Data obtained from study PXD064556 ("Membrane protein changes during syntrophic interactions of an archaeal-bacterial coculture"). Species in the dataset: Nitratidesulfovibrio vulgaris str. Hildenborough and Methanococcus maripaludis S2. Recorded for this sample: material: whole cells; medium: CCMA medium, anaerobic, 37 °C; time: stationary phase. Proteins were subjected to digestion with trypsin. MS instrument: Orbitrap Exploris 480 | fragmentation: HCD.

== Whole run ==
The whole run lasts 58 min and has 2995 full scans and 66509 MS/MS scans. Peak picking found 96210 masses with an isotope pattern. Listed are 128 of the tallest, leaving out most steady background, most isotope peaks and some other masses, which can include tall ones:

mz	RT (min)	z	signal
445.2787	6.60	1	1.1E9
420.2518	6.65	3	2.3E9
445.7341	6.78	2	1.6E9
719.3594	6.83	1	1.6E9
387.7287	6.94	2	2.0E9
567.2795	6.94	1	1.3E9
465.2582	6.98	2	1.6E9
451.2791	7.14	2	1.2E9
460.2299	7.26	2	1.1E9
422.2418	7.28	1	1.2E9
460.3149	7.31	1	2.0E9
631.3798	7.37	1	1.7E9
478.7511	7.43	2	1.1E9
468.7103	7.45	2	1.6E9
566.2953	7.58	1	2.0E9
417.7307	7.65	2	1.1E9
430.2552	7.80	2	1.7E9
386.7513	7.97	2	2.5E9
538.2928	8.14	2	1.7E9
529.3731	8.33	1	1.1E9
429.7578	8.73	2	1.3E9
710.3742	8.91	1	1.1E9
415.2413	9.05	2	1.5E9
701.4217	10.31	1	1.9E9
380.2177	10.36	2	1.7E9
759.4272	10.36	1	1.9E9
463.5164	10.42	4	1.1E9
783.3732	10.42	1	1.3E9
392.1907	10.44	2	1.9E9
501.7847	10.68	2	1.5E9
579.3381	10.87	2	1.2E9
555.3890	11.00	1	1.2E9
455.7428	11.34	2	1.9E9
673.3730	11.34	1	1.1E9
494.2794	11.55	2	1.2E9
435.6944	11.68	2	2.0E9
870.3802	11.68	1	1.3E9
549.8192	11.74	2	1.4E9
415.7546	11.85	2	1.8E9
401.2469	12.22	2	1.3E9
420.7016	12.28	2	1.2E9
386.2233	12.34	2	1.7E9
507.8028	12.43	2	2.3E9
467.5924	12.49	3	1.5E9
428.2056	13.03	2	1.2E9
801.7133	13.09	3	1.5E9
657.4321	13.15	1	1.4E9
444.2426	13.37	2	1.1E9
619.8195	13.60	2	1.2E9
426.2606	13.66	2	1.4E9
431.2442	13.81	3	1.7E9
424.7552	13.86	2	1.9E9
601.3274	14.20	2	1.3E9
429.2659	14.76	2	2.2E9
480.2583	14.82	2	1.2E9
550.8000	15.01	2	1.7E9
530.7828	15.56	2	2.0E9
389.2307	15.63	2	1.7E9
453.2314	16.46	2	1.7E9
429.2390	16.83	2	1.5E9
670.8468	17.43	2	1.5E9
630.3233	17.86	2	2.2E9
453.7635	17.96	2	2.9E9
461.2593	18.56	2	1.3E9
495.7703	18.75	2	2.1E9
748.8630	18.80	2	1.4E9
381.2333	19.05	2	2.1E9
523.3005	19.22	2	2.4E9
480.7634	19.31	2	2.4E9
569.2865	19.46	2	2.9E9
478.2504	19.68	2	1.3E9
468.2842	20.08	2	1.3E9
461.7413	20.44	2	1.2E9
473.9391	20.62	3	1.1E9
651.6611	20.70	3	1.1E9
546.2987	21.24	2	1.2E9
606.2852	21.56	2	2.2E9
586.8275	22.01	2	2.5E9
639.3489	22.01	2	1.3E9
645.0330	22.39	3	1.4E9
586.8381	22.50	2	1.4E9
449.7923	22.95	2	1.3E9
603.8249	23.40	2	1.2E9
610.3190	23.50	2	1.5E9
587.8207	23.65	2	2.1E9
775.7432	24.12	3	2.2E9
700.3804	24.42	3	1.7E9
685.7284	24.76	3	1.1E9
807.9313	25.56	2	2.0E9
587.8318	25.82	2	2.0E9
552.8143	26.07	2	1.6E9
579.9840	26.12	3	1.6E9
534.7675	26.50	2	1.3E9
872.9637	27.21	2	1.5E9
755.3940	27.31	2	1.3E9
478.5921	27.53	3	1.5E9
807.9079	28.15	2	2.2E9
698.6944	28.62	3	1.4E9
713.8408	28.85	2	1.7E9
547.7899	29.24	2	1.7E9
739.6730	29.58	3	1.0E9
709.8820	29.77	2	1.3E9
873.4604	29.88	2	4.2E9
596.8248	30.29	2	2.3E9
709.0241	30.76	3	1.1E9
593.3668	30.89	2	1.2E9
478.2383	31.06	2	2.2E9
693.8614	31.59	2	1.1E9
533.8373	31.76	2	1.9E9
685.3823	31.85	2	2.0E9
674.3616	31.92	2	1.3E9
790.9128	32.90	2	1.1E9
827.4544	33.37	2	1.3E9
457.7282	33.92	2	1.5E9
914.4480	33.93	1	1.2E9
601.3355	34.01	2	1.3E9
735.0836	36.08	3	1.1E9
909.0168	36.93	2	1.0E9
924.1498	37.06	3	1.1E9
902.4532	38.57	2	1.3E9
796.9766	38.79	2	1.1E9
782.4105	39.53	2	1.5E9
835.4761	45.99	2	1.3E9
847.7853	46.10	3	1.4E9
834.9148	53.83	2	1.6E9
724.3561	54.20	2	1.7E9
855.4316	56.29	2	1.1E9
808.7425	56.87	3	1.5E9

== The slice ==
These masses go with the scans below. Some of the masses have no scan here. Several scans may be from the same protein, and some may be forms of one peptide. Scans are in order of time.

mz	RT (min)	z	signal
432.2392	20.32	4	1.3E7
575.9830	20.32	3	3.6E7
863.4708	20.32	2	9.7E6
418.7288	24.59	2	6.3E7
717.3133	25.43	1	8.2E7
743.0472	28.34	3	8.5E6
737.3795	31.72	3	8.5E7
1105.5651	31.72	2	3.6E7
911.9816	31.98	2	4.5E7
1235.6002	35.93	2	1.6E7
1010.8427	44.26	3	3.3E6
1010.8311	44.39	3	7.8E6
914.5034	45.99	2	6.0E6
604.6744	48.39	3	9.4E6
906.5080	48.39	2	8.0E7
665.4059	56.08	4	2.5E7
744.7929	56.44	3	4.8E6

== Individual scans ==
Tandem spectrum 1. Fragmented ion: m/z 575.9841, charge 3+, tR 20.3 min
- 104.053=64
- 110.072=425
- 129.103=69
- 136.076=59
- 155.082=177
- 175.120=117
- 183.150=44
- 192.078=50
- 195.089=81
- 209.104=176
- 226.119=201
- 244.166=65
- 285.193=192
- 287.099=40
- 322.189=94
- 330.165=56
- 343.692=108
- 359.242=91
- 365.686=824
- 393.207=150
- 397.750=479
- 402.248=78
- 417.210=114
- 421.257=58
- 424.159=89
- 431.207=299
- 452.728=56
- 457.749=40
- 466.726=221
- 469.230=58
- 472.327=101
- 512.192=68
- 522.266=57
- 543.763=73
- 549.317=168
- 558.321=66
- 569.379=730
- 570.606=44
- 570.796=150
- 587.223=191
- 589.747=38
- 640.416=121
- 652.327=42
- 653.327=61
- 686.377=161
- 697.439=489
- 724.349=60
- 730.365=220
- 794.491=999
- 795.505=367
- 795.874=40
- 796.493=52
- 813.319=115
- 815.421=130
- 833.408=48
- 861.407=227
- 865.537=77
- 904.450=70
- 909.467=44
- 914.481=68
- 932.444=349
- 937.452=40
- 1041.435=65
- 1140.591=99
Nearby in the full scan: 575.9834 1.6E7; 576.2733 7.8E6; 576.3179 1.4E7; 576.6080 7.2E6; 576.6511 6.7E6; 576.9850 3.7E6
Fragment ions:
175.120	y1
359.242	y3
472.327	y4
569.379	y5
285.193	y5(2+)
640.416	y6
697.439	y7
794.491	y8
397.750	y8(2+)
865.537	y9
209.104	b2
322.189	b3
421.257	b4
558.321	b5
730.365	b7
365.686	b7(2+)
861.407	b8
431.207	b8(2+)
932.444	b9
466.726	b9(2+)
543.763	b11(2+)
833.408	a8
904.450	a9
155.082	internal PG
226.119	internal APG
104.053	immonium M
110.072	immonium H
Top candidate: AHLVHGDMAPGAPIALR (confidence 99%)
Source protein: Aconitate hydratase A (DVU_1064, Q72D65, Nitratidesulfovibrio vulgaris)
Probable co-eluting peptide: HGNDYPEVEHFVQR (3+, m/z 576.27): b2 195.089, y3 402.248, b4 424.159, y4 549.317, b5 587.223, y5 686.377, b7 813.319, y6 815.421, b9 1041.435, y9 1140.591

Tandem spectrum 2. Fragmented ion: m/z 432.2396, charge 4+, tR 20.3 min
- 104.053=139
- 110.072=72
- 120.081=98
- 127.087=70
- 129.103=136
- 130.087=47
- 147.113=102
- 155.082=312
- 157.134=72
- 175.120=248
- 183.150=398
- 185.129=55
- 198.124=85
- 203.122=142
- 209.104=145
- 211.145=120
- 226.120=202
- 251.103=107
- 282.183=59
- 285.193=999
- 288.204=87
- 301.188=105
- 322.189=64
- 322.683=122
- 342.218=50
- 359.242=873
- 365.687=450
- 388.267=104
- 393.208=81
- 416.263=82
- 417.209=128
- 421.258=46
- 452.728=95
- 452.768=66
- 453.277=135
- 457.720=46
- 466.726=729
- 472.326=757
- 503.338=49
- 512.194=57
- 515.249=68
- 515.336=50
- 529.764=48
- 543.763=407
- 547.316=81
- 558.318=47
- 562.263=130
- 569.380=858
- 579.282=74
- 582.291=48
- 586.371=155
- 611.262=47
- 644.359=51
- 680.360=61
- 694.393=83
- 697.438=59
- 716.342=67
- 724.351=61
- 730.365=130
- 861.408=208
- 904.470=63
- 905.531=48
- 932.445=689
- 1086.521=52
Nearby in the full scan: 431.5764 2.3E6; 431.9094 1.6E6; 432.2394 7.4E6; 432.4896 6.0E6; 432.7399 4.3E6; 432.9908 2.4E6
The same neutral mass as scan 1, in a different charge state and at about the same time. Shared peaks include that scan's b9(2+), b11(2+), y1, y3, y4, y5, y5(2+) and y7.
Fragment ions:
175.120	y1
288.204	y2
359.242	y3
472.326	y4
569.380	y5
285.193	y5(2+)
697.438	y7
209.104	b2
322.189	b3
421.258	b4
558.318	b5
730.365	b7
365.687	b7(2+)
861.408	b8
932.445	b9
466.726	b9(2+)
515.249	b10(2+)
1086.521	b11
543.763	b11(2+)
579.282	b12(2+)
342.218	y3-NH3
457.720	b9-H2O(2+)
127.087	internal PG-CO
155.082	internal PG
157.134	internal IA-CO
183.150	internal PI-CO
185.129	internal IA
211.145	internal PI
226.120	internal APG
282.183	internal API
104.053	immonium M
110.072	immonium H
Top candidate: AHLVHGDMAPGAPIALR (confidence 99%)
Source protein: Aconitate hydratase A (DVU_1064, Q72D65, Nitratidesulfovibrio vulgaris)

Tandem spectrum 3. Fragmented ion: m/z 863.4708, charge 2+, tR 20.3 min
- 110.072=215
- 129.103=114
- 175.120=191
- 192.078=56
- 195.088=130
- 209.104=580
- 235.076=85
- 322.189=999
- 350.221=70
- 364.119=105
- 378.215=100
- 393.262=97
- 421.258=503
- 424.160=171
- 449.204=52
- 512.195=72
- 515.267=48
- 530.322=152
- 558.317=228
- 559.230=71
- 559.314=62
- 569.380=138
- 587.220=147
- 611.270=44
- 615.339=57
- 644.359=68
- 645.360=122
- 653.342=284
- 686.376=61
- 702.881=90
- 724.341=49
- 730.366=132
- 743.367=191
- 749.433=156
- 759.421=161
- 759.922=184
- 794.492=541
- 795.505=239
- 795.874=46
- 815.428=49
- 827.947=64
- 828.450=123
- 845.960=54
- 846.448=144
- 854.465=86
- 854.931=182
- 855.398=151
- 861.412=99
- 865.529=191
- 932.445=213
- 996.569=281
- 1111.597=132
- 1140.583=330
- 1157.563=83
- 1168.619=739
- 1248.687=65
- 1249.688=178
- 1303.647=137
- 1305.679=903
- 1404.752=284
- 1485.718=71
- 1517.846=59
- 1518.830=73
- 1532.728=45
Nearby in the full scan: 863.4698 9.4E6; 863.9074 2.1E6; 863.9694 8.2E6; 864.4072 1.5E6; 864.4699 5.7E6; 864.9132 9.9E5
Same neutral mass as scan 2, in a different charge state and at about the same time. Shared peaks include scan 2's b3, b4, b5, b7, b8, b9, y1 and y5.
Fragment ions:
175.120	y1
569.380	y5
794.492	y8
865.529	y9
996.569	y10
1111.597	y11
1168.619	y12
1305.679	y13
653.342	y13(2+)
1404.752	y14
702.881	y14(2+)
759.421	y15(2+)
827.947	y16(2+)
209.104	b2
322.189	b3
421.258	b4
558.317	b5
615.339	b6
730.366	b7
861.412	b8
932.445	b9
1157.563	b12
393.262	a4
530.322	a5
854.465	precursor-H2O(2+)
195.088	internal HG
350.221	internal HLV
110.072	immonium H
759.922	y15(2+) M+1
828.450	y16(2+) M+1
Top candidate: AHLVHGDMAPGAPIALR (confidence 99%)
Source protein: Aconitate hydratase A (DVU_1064, Q72D65, Nitratidesulfovibrio vulgaris)

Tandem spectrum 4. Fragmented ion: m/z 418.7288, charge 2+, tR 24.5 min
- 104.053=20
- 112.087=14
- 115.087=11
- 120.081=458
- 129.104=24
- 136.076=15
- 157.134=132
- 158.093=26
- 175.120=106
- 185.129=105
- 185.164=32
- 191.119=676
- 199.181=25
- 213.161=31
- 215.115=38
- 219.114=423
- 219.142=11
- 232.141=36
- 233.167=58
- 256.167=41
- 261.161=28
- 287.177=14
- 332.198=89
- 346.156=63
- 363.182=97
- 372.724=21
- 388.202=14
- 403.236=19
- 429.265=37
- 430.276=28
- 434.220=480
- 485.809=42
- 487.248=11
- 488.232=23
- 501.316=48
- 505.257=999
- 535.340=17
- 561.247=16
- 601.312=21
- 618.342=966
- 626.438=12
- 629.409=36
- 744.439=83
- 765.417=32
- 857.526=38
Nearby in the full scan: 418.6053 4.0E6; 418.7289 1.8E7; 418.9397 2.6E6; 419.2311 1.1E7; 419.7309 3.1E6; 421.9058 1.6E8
Fragment ions:
175.120	y1
232.141	y2
363.182	y3
434.220	y4
505.257	y5
618.342	y6
765.417	y7
219.114	b2
332.198	b3
403.236	b4
158.093	y1-NH3
215.115	y2-NH3
346.156	y3-NH3
488.232	y5-NH3
601.312	y6-NH3
191.119	a2
157.134	internal LA-CO
185.129	internal LA
233.167	internal FL-CO
256.167	internal LAA
261.161	internal FL
104.053	immonium M
112.087	immonium R-NH3
120.081	immonium F
Top candidate: AFLAAMGR (confidence 99%)
Source protein: Aconitate hydratase A (DVU_1064, Q72D65, Nitratidesulfovibrio vulgaris)

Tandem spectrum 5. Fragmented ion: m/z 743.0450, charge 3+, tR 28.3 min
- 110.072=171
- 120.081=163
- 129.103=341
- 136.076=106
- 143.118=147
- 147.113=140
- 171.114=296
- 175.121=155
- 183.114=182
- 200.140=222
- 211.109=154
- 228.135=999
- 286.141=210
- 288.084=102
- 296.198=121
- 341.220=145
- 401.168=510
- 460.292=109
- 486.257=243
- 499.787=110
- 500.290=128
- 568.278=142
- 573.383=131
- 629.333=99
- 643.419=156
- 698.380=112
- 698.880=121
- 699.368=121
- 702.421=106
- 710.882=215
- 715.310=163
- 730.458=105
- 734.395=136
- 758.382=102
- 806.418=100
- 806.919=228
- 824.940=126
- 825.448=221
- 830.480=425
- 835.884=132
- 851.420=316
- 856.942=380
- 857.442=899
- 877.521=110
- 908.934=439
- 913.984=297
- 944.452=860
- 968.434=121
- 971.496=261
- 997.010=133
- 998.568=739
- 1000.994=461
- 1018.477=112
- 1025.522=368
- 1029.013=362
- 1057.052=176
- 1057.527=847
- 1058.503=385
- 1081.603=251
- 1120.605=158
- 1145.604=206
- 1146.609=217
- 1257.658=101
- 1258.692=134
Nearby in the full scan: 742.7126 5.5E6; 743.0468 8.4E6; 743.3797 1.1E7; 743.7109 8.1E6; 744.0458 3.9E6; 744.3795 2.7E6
Fragment ions:
175.121	y1
460.292	y4
573.383	y5
702.421	y6
830.480	y8
998.568	y10
499.787	y10(2+)
1145.604	y11
1258.692	y12
698.380	y13(2+)
806.418	y15(2+)
856.942	y16(2+)
171.114	b2
286.141	b3
401.168	b4
968.434	b9
1081.603	y11-CH4SO
824.940	y16-CH4SO(2+)
143.118	a2
288.084	internal GDD
110.072	immonium H
500.290	y10(2+) M+1
698.880	y13(2+) M+1
806.919	y15(2+) M+1
825.448	y16-CH4SO(2+) M+1
857.442	y16(2+) M+1
1146.609	y11 M+1
Top candidate: LGDDITTDHIM(+15.99)PAGAEITALR via the M+1 peak (confidence 99%)
Source protein: Aconitate hydratase A (DVU_1064, Q72D65, Nitratidesulfovibrio vulgaris)

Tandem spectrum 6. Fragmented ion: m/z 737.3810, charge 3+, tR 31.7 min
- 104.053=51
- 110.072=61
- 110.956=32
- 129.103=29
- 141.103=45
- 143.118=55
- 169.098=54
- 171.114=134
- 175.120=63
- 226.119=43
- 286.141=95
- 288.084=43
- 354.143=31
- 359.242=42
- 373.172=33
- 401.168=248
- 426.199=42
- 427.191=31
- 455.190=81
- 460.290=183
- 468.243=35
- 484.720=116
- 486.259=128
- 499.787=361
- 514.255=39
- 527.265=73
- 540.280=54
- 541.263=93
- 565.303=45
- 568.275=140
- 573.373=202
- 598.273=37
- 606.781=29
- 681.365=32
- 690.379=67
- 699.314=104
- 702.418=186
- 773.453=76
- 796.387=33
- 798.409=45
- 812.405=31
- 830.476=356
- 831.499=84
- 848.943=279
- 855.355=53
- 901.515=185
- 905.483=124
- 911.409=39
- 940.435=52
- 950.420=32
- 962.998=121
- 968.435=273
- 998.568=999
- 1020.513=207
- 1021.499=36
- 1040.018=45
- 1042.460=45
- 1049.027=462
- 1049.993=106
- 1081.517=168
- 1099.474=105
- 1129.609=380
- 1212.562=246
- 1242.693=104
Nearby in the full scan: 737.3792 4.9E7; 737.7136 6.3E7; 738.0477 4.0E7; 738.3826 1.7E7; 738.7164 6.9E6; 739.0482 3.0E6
Fragment ions:
175.120	y1
359.242	y3
460.290	y4
573.373	y5
702.418	y6
773.453	y7
830.476	y8
901.515	y9
998.568	y10
499.787	y10(2+)
1129.609	y11
565.303	y11(2+)
1242.693	y12
690.379	y13(2+)
848.943	y16(2+)
905.483	y17(2+)
962.998	y18(2+)
1020.513	y19(2+)
1049.027	y20(2+)
171.114	b2
286.141	b3
401.168	b4
514.255	b5
968.435	b9
484.720	b9(2+)
1081.517	b10
541.263	b10(2+)
1212.562	b11
606.781	b11(2+)
1040.018	y20-H2O(2+)
950.420	b9-H2O
143.118	a2
373.172	a4
486.259	a5
940.435	a9
141.103	internal PA-CO
169.098	internal PA
226.119	internal PAG
288.084	internal GDD
354.143	internal TDH
426.199	internal PAGAE
455.190	internal TTDH
104.053	immonium M
110.072	immonium H
Top candidate: LGDDITTDHIMPAGAEITALR (confidence 99%)
Source protein: Aconitate hydratase A (DVU_1064, Q72D65, Nitratidesulfovibrio vulgaris)

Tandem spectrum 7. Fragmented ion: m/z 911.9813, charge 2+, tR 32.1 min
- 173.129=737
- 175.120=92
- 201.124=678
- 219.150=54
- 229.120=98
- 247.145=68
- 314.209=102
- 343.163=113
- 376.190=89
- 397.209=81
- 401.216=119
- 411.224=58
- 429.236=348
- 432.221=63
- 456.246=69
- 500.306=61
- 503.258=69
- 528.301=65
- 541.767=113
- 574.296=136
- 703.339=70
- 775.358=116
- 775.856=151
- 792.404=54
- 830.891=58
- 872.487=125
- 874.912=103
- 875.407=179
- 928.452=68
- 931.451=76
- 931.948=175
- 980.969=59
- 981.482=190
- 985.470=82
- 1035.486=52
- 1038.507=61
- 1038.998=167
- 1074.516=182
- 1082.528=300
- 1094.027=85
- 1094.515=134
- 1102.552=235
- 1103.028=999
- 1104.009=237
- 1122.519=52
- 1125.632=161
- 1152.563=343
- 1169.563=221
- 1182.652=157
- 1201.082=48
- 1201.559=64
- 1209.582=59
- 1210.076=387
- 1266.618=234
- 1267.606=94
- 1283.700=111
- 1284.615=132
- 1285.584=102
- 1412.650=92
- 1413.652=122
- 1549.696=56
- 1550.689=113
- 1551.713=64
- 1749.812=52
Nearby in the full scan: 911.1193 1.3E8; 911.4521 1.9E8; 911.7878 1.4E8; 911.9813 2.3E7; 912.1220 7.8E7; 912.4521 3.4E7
Fragment ions:
175.120	y1
401.216	y3
872.487	y8
1125.632	y11
1182.652	y12
1283.700	y13
247.145	b2
376.190	b3
219.150	a2
Top candidate: VFEYTGPGVATLSVPER via the M+1 peak (confidence 90%)
Source protein: Aconitate hydratase A (DVU_1064, Q72D65, Nitratidesulfovibrio vulgaris)

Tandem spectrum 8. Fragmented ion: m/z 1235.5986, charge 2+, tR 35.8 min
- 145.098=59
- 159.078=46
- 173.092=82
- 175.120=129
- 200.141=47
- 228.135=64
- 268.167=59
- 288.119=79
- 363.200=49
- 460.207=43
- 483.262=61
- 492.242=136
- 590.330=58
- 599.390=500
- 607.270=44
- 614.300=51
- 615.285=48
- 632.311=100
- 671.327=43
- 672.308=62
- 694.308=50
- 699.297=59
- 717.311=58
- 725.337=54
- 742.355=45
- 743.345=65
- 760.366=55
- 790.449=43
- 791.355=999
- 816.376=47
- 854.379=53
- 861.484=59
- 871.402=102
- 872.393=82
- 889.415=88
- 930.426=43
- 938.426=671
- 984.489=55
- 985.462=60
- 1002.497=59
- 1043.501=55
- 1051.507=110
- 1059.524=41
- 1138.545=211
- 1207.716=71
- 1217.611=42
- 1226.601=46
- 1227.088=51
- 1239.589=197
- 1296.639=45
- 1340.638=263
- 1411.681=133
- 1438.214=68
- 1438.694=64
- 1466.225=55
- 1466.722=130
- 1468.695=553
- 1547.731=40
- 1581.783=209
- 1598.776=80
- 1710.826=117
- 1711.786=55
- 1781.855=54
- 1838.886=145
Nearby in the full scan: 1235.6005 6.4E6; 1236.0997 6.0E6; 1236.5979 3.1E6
Fragment ions:
175.120	y1
363.200	y3
492.242	y4
607.270	y5
694.308	y6
791.355	y7
938.426	y8
1051.507	y9
1138.545	y10
1239.589	y11
1340.638	y12
1411.681	y13
1468.695	y14
1581.783	y15
1710.826	y16
1781.855	y17
1838.886	y18
985.462	y19(2+)
173.092	b2
632.311	b6
760.366	b8
889.415	b9
1002.497	b10
1059.524	b11
268.167	b3-H2O
483.262	b5-H2O
614.300	b6-H2O
615.285	b6-NH3
671.327	b7-H2O
672.308	b7-NH3
742.355	b8-H2O
743.345	b8-NH3
871.402	b9-H2O
872.393	b9-NH3
984.489	b10-H2O
145.098	a2
1226.601	precursor-H2O(2+)
1227.088	precursor-NH3(2+)
Top candidate: ATITNMGAELGATTSIFPSDESTR (confidence 99%)
Source protein: Aconitate hydratase A (DVU_1064, Q72D65, Nitratidesulfovibrio vulgaris)

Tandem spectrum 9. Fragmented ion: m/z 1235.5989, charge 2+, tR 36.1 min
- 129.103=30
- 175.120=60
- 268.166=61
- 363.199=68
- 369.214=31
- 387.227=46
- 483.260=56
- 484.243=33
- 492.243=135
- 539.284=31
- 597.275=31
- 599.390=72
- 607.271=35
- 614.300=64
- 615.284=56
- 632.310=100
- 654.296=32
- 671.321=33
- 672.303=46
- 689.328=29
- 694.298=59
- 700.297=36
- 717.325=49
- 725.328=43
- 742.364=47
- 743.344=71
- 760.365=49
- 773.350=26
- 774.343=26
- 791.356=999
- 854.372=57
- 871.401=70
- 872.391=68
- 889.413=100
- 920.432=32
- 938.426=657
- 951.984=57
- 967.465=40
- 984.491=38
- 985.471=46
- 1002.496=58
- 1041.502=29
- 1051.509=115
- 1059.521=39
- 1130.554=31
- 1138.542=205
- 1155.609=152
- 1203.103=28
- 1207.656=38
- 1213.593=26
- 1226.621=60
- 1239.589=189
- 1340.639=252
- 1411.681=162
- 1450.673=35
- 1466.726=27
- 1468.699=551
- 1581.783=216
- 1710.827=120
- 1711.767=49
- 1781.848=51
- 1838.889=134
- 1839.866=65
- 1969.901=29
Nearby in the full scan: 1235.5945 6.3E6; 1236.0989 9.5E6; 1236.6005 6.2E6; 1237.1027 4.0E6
Same precursor as scan 8 and at about the same time. Shared peaks include that scan's y12, y13, y14, y15, y16, y17, y18 and y19(2+).
Fragment ions:
175.120	y1
363.199	y3
492.243	y4
607.271	y5
694.298	y6
791.356	y7
938.426	y8
1051.509	y9
1138.542	y10
1239.589	y11
1340.639	y12
1411.681	y13
1468.699	y14
1581.783	y15
1710.827	y16
1781.848	y17
1838.889	y18
985.471	y19(2+)
387.227	b4
632.310	b6
689.328	b7
760.365	b8
889.413	b9
1002.496	b10
1059.521	b11
1130.554	b12
773.350	y7-H2O
268.166	b3-H2O
369.214	b4-H2O
483.260	b5-H2O
484.243	b5-NH3
614.300	b6-H2O
615.284	b6-NH3
671.321	b7-H2O
672.303	b7-NH3
742.364	b8-H2O
743.344	b8-NH3
871.401	b9-H2O
872.391	b9-NH3
984.491	b10-H2O
1041.502	b11-H2O
1213.593	b13-H2O
Top candidate: ATITNMGAELGATTSIFPSDESTR (confidence 99%)
Source protein: Aconitate hydratase A (DVU_1064, Q72D65, Nitratidesulfovibrio vulgaris)

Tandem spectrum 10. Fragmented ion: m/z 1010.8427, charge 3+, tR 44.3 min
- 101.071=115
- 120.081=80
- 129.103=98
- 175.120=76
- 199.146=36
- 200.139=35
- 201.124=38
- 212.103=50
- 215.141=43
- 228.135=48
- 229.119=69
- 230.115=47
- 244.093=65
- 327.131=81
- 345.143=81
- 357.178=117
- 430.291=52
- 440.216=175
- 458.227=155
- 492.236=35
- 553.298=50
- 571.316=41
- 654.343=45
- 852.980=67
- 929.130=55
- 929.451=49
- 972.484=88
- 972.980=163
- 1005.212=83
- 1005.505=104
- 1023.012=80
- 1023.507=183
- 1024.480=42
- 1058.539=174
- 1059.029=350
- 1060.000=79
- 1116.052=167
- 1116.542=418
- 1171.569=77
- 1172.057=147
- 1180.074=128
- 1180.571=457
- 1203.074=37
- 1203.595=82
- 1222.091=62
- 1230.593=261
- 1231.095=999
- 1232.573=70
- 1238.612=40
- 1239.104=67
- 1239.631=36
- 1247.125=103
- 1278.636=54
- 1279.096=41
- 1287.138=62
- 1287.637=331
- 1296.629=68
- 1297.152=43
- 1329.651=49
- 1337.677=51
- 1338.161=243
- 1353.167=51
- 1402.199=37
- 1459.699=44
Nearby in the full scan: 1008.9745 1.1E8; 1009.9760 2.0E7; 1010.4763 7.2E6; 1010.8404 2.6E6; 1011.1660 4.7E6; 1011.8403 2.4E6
Fragment ions:
175.120	y1
430.291	y3
654.343	y11(2+)
972.484	y17(2+)
1023.012	y18(2+)
1058.539	y19(2+)
1116.052	y20(2+)
1180.074	y21(2+)
1230.593	y22(2+)
1287.138	y23(2+)
1337.677	y24(2+)
229.119	b2
357.178	b3
458.227	b4
571.316	b5
1171.569	y21-NH3(2+)
1222.091	y22-NH3(2+)
1278.636	y23-NH3(2+)
440.216	b4-H2O
553.298	b5-H2O
201.124	a2
212.103	internal ATG-H2O
230.115	internal ATG
327.131	internal DQT-H2O
345.143	internal DQT
101.071	immonium Q
120.081	immonium F
972.980	y17(2+) M+1
1023.507	y18(2+) M+1
Top candidate: IDQTLTQDATGTMAYLQFEAMGVDRVR (confidence 90%)
Source protein: Aconitate hydratase A (DVU_1064, Q72D65, Nitratidesulfovibrio vulgaris)

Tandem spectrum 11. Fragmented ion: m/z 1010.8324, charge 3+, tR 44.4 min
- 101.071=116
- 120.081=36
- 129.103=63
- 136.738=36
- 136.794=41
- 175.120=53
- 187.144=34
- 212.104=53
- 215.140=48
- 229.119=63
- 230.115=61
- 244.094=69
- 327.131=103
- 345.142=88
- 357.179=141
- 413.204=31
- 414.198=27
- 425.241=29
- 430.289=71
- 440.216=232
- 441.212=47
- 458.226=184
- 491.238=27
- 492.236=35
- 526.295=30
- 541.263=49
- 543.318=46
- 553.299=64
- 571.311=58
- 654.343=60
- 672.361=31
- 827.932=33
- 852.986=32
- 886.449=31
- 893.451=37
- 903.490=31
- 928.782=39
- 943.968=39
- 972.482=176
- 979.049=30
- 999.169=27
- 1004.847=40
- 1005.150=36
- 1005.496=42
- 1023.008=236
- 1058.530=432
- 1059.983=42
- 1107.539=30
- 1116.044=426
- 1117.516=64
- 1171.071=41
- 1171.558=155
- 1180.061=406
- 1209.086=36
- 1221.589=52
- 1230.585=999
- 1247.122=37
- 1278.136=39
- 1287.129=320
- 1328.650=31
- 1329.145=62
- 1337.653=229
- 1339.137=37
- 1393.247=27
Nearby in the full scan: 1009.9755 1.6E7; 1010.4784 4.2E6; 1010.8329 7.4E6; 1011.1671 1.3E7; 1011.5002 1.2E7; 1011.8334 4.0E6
The same precursor as scan 10 and at about the same time. Recurring here: that scan's y17(2+), y18(2+), y19(2+), y20(2+), y21(2+), y22(2+), y23(2+) and y24(2+).
Fragment ions:
175.120	y1
430.289	y3
903.490	y8
654.343	y11(2+)
827.932	y14(2+)
893.451	y15(2+)
943.968	y16(2+)
972.482	y17(2+)
1023.008	y18(2+)
1058.530	y19(2+)
1116.044	y20(2+)
1180.061	y21(2+)
1230.585	y22(2+)
1287.129	y23(2+)
1337.653	y24(2+)
229.119	b2
357.179	b3
458.226	b4
571.311	b5
672.361	b6
886.449	y8-NH3
1107.539	y20-NH3(2+)
1171.071	y21-H2O(2+)
1171.558	y21-NH3(2+)
1221.589	y22-H2O(2+)
1278.136	y23-H2O(2+)
1328.650	y24-H2O(2+)
1329.145	y24-NH3(2+)
440.216	b4-H2O
553.299	b5-H2O
543.318	a5
1005.150	precursor-NH3(3+)
187.144	internal TL-CO
212.104	internal QT-H2O
215.140	internal TL
230.115	internal QT
244.094	internal DQ
327.131	internal DQT-H2O
345.142	internal DQT
101.071	immonium Q
120.081	immonium F
Top candidate: IDQTLTQDATGTMAYLQFEAMGVDRVR (confidence 99%)
Source protein: Aconitate hydratase A (DVU_1064, Q72D65, Nitratidesulfovibrio vulgaris)

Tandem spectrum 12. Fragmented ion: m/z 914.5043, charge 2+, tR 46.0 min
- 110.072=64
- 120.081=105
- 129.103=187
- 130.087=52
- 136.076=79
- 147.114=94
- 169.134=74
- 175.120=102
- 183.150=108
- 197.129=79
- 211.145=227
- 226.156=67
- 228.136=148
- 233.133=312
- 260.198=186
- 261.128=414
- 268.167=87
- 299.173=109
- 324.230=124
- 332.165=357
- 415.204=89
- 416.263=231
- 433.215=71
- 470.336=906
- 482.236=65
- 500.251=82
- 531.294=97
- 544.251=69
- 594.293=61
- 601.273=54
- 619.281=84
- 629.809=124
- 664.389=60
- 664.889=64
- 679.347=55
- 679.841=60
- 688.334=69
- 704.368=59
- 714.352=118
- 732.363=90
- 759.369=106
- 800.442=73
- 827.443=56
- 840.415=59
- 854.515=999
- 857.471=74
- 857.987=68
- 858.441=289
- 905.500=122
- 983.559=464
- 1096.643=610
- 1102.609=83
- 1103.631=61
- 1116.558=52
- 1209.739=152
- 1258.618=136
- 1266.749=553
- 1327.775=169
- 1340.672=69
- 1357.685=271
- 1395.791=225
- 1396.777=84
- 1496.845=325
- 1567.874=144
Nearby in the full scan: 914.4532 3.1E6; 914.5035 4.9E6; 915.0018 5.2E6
Fragment ions:
175.120	y1
416.263	y4
531.294	y5
854.515	y8
983.559	y9
1096.643	y10
1209.739	y11
1266.749	y12
1395.791	y13
1496.845	y14
1567.874	y15
261.128	b2
332.165	b3
433.215	b4
619.281	b6
732.363	b7
197.129	b2-CH4SO
268.167	b3-CH4SO
415.204	b4-H2O
544.251	b5-H2O
601.273	b6-H2O
714.352	b7-H2O
827.443	b8-H2O
233.133	a2
704.368	a7
905.500	precursor-H2O(2+)
183.150	internal PL-CO
211.145	internal PL
324.230	internal PLL
Top candidate: M(+15.99)LATEGLLEPLLDAGIR (confidence 99%)
Source protein: Aconitate hydratase A (DVU_1064, Q72D65, Nitratidesulfovibrio vulgaris)

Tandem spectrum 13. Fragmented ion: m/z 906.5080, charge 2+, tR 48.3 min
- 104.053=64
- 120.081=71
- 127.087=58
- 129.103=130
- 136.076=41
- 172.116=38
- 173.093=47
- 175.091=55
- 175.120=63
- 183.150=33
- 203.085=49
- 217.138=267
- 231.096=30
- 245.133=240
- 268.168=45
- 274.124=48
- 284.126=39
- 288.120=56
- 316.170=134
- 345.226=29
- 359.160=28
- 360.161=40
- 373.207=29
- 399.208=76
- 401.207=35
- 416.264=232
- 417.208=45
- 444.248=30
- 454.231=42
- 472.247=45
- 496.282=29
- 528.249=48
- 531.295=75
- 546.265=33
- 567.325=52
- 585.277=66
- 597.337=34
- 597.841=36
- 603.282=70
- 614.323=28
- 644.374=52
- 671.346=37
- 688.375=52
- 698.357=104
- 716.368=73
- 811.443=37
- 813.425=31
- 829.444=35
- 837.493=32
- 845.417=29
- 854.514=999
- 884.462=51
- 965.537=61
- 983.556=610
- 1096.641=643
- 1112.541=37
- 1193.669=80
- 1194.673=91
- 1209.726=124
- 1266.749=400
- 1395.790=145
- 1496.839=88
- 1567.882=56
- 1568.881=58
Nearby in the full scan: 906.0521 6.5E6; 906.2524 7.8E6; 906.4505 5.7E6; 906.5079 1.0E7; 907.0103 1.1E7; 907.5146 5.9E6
Relative to scan 12, the neutral mass is about 15.99 Da lighter. The peaks in common include scan 12's y8, y9, y10, y11, y12, y13, y14 and y15. Shifted by that mass: that scan's b2 to 245.133, b3 to 316.170, b6 to 603.282, b7 to 716.368.
Fragment ions:
175.120	y1
345.226	y3
416.264	y4
531.295	y5
644.374	y6
854.514	y8
983.556	y9
1096.641	y10
1209.726	y11
1266.749	y12
1395.790	y13
1496.839	y14
1567.882	y15
245.133	b2
316.170	b3
546.265	b5
603.282	b6
716.368	b7
837.493	y8-NH3
965.537	y9-H2O
399.208	b4-H2O
528.249	b5-H2O
585.277	b6-H2O
698.357	b7-H2O
811.443	b8-H2O
217.138	a2
688.375	a7
173.093	internal AT
288.120	internal TEG
359.160	internal ATEG
401.207	internal TEGL
104.053	immonium M
1568.881	y15 M+1
Top candidate: MLATEGLLEPLLDAGIR (confidence 99%)
Source protein: Aconitate hydratase A (DVU_1064, Q72D65, Nitratidesulfovibrio vulgaris)

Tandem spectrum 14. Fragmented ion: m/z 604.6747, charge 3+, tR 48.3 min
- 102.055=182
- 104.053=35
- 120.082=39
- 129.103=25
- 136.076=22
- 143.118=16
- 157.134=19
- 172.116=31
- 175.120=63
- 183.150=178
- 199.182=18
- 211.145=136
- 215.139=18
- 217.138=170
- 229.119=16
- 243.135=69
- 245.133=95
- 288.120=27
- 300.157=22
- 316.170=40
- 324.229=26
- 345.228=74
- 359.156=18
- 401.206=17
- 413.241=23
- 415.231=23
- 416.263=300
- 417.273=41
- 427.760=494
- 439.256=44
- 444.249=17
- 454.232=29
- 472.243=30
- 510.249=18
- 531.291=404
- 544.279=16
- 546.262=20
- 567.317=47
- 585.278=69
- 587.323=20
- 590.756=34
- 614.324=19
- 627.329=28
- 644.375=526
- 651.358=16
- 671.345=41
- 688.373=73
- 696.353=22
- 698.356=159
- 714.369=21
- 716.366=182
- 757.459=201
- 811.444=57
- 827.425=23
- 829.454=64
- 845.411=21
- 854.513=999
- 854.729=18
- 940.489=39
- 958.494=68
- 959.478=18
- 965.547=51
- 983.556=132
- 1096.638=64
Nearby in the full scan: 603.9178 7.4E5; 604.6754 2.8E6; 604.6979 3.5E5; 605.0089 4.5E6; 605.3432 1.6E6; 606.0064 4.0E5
The same neutral mass as scan 13, in a different charge state and at about the same time. Shared peaks include that scan's y1, y3, y4, y5, y6, y8, y9 and y10.
Fragment ions:
175.120	y1
345.228	y3
416.263	y4
531.291	y5
644.375	y6
757.459	y7
854.513	y8
427.760	y8(2+)
983.556	y9
1096.638	y10
245.133	b2
316.170	b3
546.262	b5
716.366	b7
829.454	b8
958.494	b9
965.547	y9-H2O
585.278	b6-H2O
698.356	b7-H2O
811.444	b8-H2O
940.489	b9-H2O
217.138	a2
688.373	a7
183.150	internal PL-CO
211.145	internal PL
215.139	internal LE-CO
229.119	internal LD
243.135	internal LE
288.120	internal TEG
300.157	internal EGL
324.229	internal PLL
359.156	internal ATEG
401.206	internal TEGL
413.241	internal EGLL
439.256	internal PLLD
567.317	internal PLLDAG
102.055	immonium E
104.053	immonium M
Top candidate: MLATEGLLEPLLDAGIR (confidence 99%)
Source protein: Aconitate hydratase A (DVU_1064, Q72D65, Nitratidesulfovibrio vulgaris)

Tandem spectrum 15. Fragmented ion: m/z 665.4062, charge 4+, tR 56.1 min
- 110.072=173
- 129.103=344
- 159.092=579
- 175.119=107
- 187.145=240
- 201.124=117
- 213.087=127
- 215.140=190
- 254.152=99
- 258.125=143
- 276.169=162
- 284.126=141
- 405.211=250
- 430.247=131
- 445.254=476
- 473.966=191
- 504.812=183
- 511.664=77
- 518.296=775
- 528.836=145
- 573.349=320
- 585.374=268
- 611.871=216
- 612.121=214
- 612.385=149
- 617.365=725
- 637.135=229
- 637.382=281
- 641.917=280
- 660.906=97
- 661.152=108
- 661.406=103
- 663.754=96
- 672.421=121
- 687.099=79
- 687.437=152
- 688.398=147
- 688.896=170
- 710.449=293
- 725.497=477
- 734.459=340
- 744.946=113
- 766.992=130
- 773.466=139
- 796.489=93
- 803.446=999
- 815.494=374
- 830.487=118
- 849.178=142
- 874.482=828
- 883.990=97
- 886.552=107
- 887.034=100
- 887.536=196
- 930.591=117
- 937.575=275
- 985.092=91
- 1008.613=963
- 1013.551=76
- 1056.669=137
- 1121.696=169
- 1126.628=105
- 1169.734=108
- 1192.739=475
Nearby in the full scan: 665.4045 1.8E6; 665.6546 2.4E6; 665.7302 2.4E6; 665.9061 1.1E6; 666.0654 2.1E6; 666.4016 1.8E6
Fragment ions:
175.119	y1
445.254	y5
573.349	y6
672.421	y7
773.466	y8
886.552	y9
1056.669	y11
528.836	y11(2+)
1169.734	y12
585.374	y12(2+)
641.917	y13(2+)
710.449	y14(2+)
473.966	y14(3+)
766.992	y15(2+)
511.664	y15(3+)
930.591	y18(2+)
687.099	y20(3+)
734.459	y22(3+)
796.489	y23(3+)
815.494	y24(3+)
611.871	y24(4+)
849.178	y25(3+)
637.135	y25(4+)
215.140	b2
1013.551	b10
1126.628	b11
688.896	b13(2+)
830.487	b16(2+)
887.034	b17(2+)
254.152	b3-H2O
985.092	b19-H2O(2+)
187.145	a2
660.906	precursor-H2O(4+)
661.152	precursor-NH3(4+)
201.124	internal TV
258.125	internal WA
110.072	immonium H
159.092	immonium W
612.121	y24(4+) M+1
637.382	y25(4+) M+1
661.406	precursor-NH3(4+) M+1
687.437	y20(3+) M+1
887.536	b17(2+) M+1
Top candidate: LTGWAAAKDVILHLLGLLTVKGGVGR (confidence 99%)
Source protein: Aconitate hydratase A (DVU_1064, Q72D65, Nitratidesulfovibrio vulgaris)
Probable co-eluting peptide: KGLLLSIPDAIAWVLETR (3+, m/z 665.73): y2 276.169, y3 405.211, y4 518.296, y5 617.365, b7 725.497, y6 803.446, y7 874.482, b9 937.575, b10 1008.613, b11 1121.696, b12 1192.739

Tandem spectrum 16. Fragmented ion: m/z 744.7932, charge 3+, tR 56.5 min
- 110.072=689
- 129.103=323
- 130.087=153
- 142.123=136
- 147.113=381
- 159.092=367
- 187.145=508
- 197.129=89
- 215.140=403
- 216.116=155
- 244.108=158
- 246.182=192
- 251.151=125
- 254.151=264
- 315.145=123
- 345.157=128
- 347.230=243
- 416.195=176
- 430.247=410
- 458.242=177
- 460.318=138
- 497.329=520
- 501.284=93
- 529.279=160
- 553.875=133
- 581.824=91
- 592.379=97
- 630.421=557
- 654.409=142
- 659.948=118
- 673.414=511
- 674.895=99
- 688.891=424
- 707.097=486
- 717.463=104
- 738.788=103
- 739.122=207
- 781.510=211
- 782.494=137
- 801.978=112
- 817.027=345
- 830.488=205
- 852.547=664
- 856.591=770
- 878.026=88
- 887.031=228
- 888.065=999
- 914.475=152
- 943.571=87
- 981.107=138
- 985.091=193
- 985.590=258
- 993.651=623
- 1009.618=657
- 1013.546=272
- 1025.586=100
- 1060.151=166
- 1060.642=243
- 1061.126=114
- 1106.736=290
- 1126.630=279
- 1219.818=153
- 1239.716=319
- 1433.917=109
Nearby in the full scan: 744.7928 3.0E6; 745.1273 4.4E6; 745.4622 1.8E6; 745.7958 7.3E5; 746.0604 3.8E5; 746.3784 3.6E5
Compared with scan 15, the neutral mass is about 426.24 Da lighter. The peaks in common include scan 15's b2, b10, b11, b13(2+), b16(2+) and b17(2+). Moved by the same mass: scan 15's y6 to 147.113 (y1 here), y7 to 246.182 (y2 here), y8 to 347.230 (y3 here), y9 to 460.318 (y4 here), y11 to 630.421 (y6 here).
Fragment ions:
147.113	y1
246.182	y2
347.230	y3
460.318	y4
630.421	y6
856.591	y8
993.651	y9
497.329	y9(2+)
1106.736	y10
553.875	y10(2+)
1219.818	y11
659.948	y12(2+)
1433.917	y13
717.463	y13(2+)
781.510	y14(2+)
817.027	y15(2+)
852.547	y16(2+)
888.065	y17(2+)
981.107	y18(2+)
654.409	y18(3+)
1009.618	y19(2+)
673.414	y19(3+)
1060.151	y20(2+)
707.097	y20(3+)
215.140	b2
458.242	b4
529.279	b5
914.475	b9
1013.546	b10
1126.630	b11
1239.716	b12
688.891	b13(2+)
801.978	b15(2+)
830.488	b16(2+)
887.031	b17(2+)
943.571	b18(2+)
129.103	y1-H2O
130.087	y1-NH3
197.129	b2-H2O
254.151	b3-H2O
878.026	b17-H2O(2+)
985.091	b19-H2O(2+)
985.590	b19-NH3(2+)
187.145	a2
430.247	a4
501.284	a5
738.788	precursor-H2O(3+)
739.122	precursor-NH3(3+)
216.116	internal GW-CO
244.108	internal GW
251.151	internal LH
315.145	internal GWA
345.157	internal TGW
416.195	internal TGWA
110.072	immonium H
159.092	immonium W
Top candidate: LTGWAAAKDVILHLLGLLTVK (confidence 99%)
Source protein: Aconitate hydratase A (DVU_1064, Q72D65, Nitratidesulfovibrio vulgaris)

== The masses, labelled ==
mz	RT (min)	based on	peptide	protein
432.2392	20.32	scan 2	AHLVHGDMAPGAPIALR	Aconitate hydratase A (Q72D65)
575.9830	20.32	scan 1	AHLVHGDMAPGAPIALR	Aconitate hydratase A (Q72D65)
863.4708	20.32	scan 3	AHLVHGDMAPGAPIALR	Aconitate hydratase A (Q72D65)
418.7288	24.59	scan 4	AFLAAMGR	Aconitate hydratase A (Q72D65)
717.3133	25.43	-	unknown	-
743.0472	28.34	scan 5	LGDDITTDHIM(+15.99)PAGAEITALR via the M+1 peak	Aconitate hydratase A (Q72D65)
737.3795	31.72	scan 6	LGDDITTDHIMPAGAEITALR	Aconitate hydratase A (Q72D65)
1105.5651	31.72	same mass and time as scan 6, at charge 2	LGDDITTDHIMPAGAEITALR	Aconitate hydratase A (Q72D65)
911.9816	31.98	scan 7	VFEYTGPGVATLSVPER via the M+1 peak	Aconitate hydratase A (Q72D65)
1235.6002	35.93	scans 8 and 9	ATITNMGAELGATTSIFPSDESTR	Aconitate hydratase A (Q72D65)
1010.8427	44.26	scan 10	IDQTLTQDATGTMAYLQFEAMGVDRVR	Aconitate hydratase A (Q72D65)
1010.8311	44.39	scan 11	IDQTLTQDATGTMAYLQFEAMGVDRVR	Aconitate hydratase A (Q72D65)
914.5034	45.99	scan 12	M(+15.99)LATEGLLEPLLDAGIR	Aconitate hydratase A (Q72D65)
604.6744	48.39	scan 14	MLATEGLLEPLLDAGIR	Aconitate hydratase A (Q72D65)
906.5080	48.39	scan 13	MLATEGLLEPLLDAGIR	Aconitate hydratase A (Q72D65)
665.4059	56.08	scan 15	LTGWAAAKDVILHLLGLLTVKGGVGR	Aconitate hydratase A (Q72D65)
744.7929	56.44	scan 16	LTGWAAAKDVILHLLGLLTVK	Aconitate hydratase A (Q72D65)

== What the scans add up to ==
- Scans 1, 2, 3, 4, 5, 6, 7, 8, 9, 10, 11, 12, 13, 14, 15 and 16: 9 peptides of Aconitate hydratase A (DVU_1064, Q72D65, Nitratidesulfovibrio vulgaris). These scans cover residues 12-55, 165-239, 335-351 and 474-494 of its 642 residues.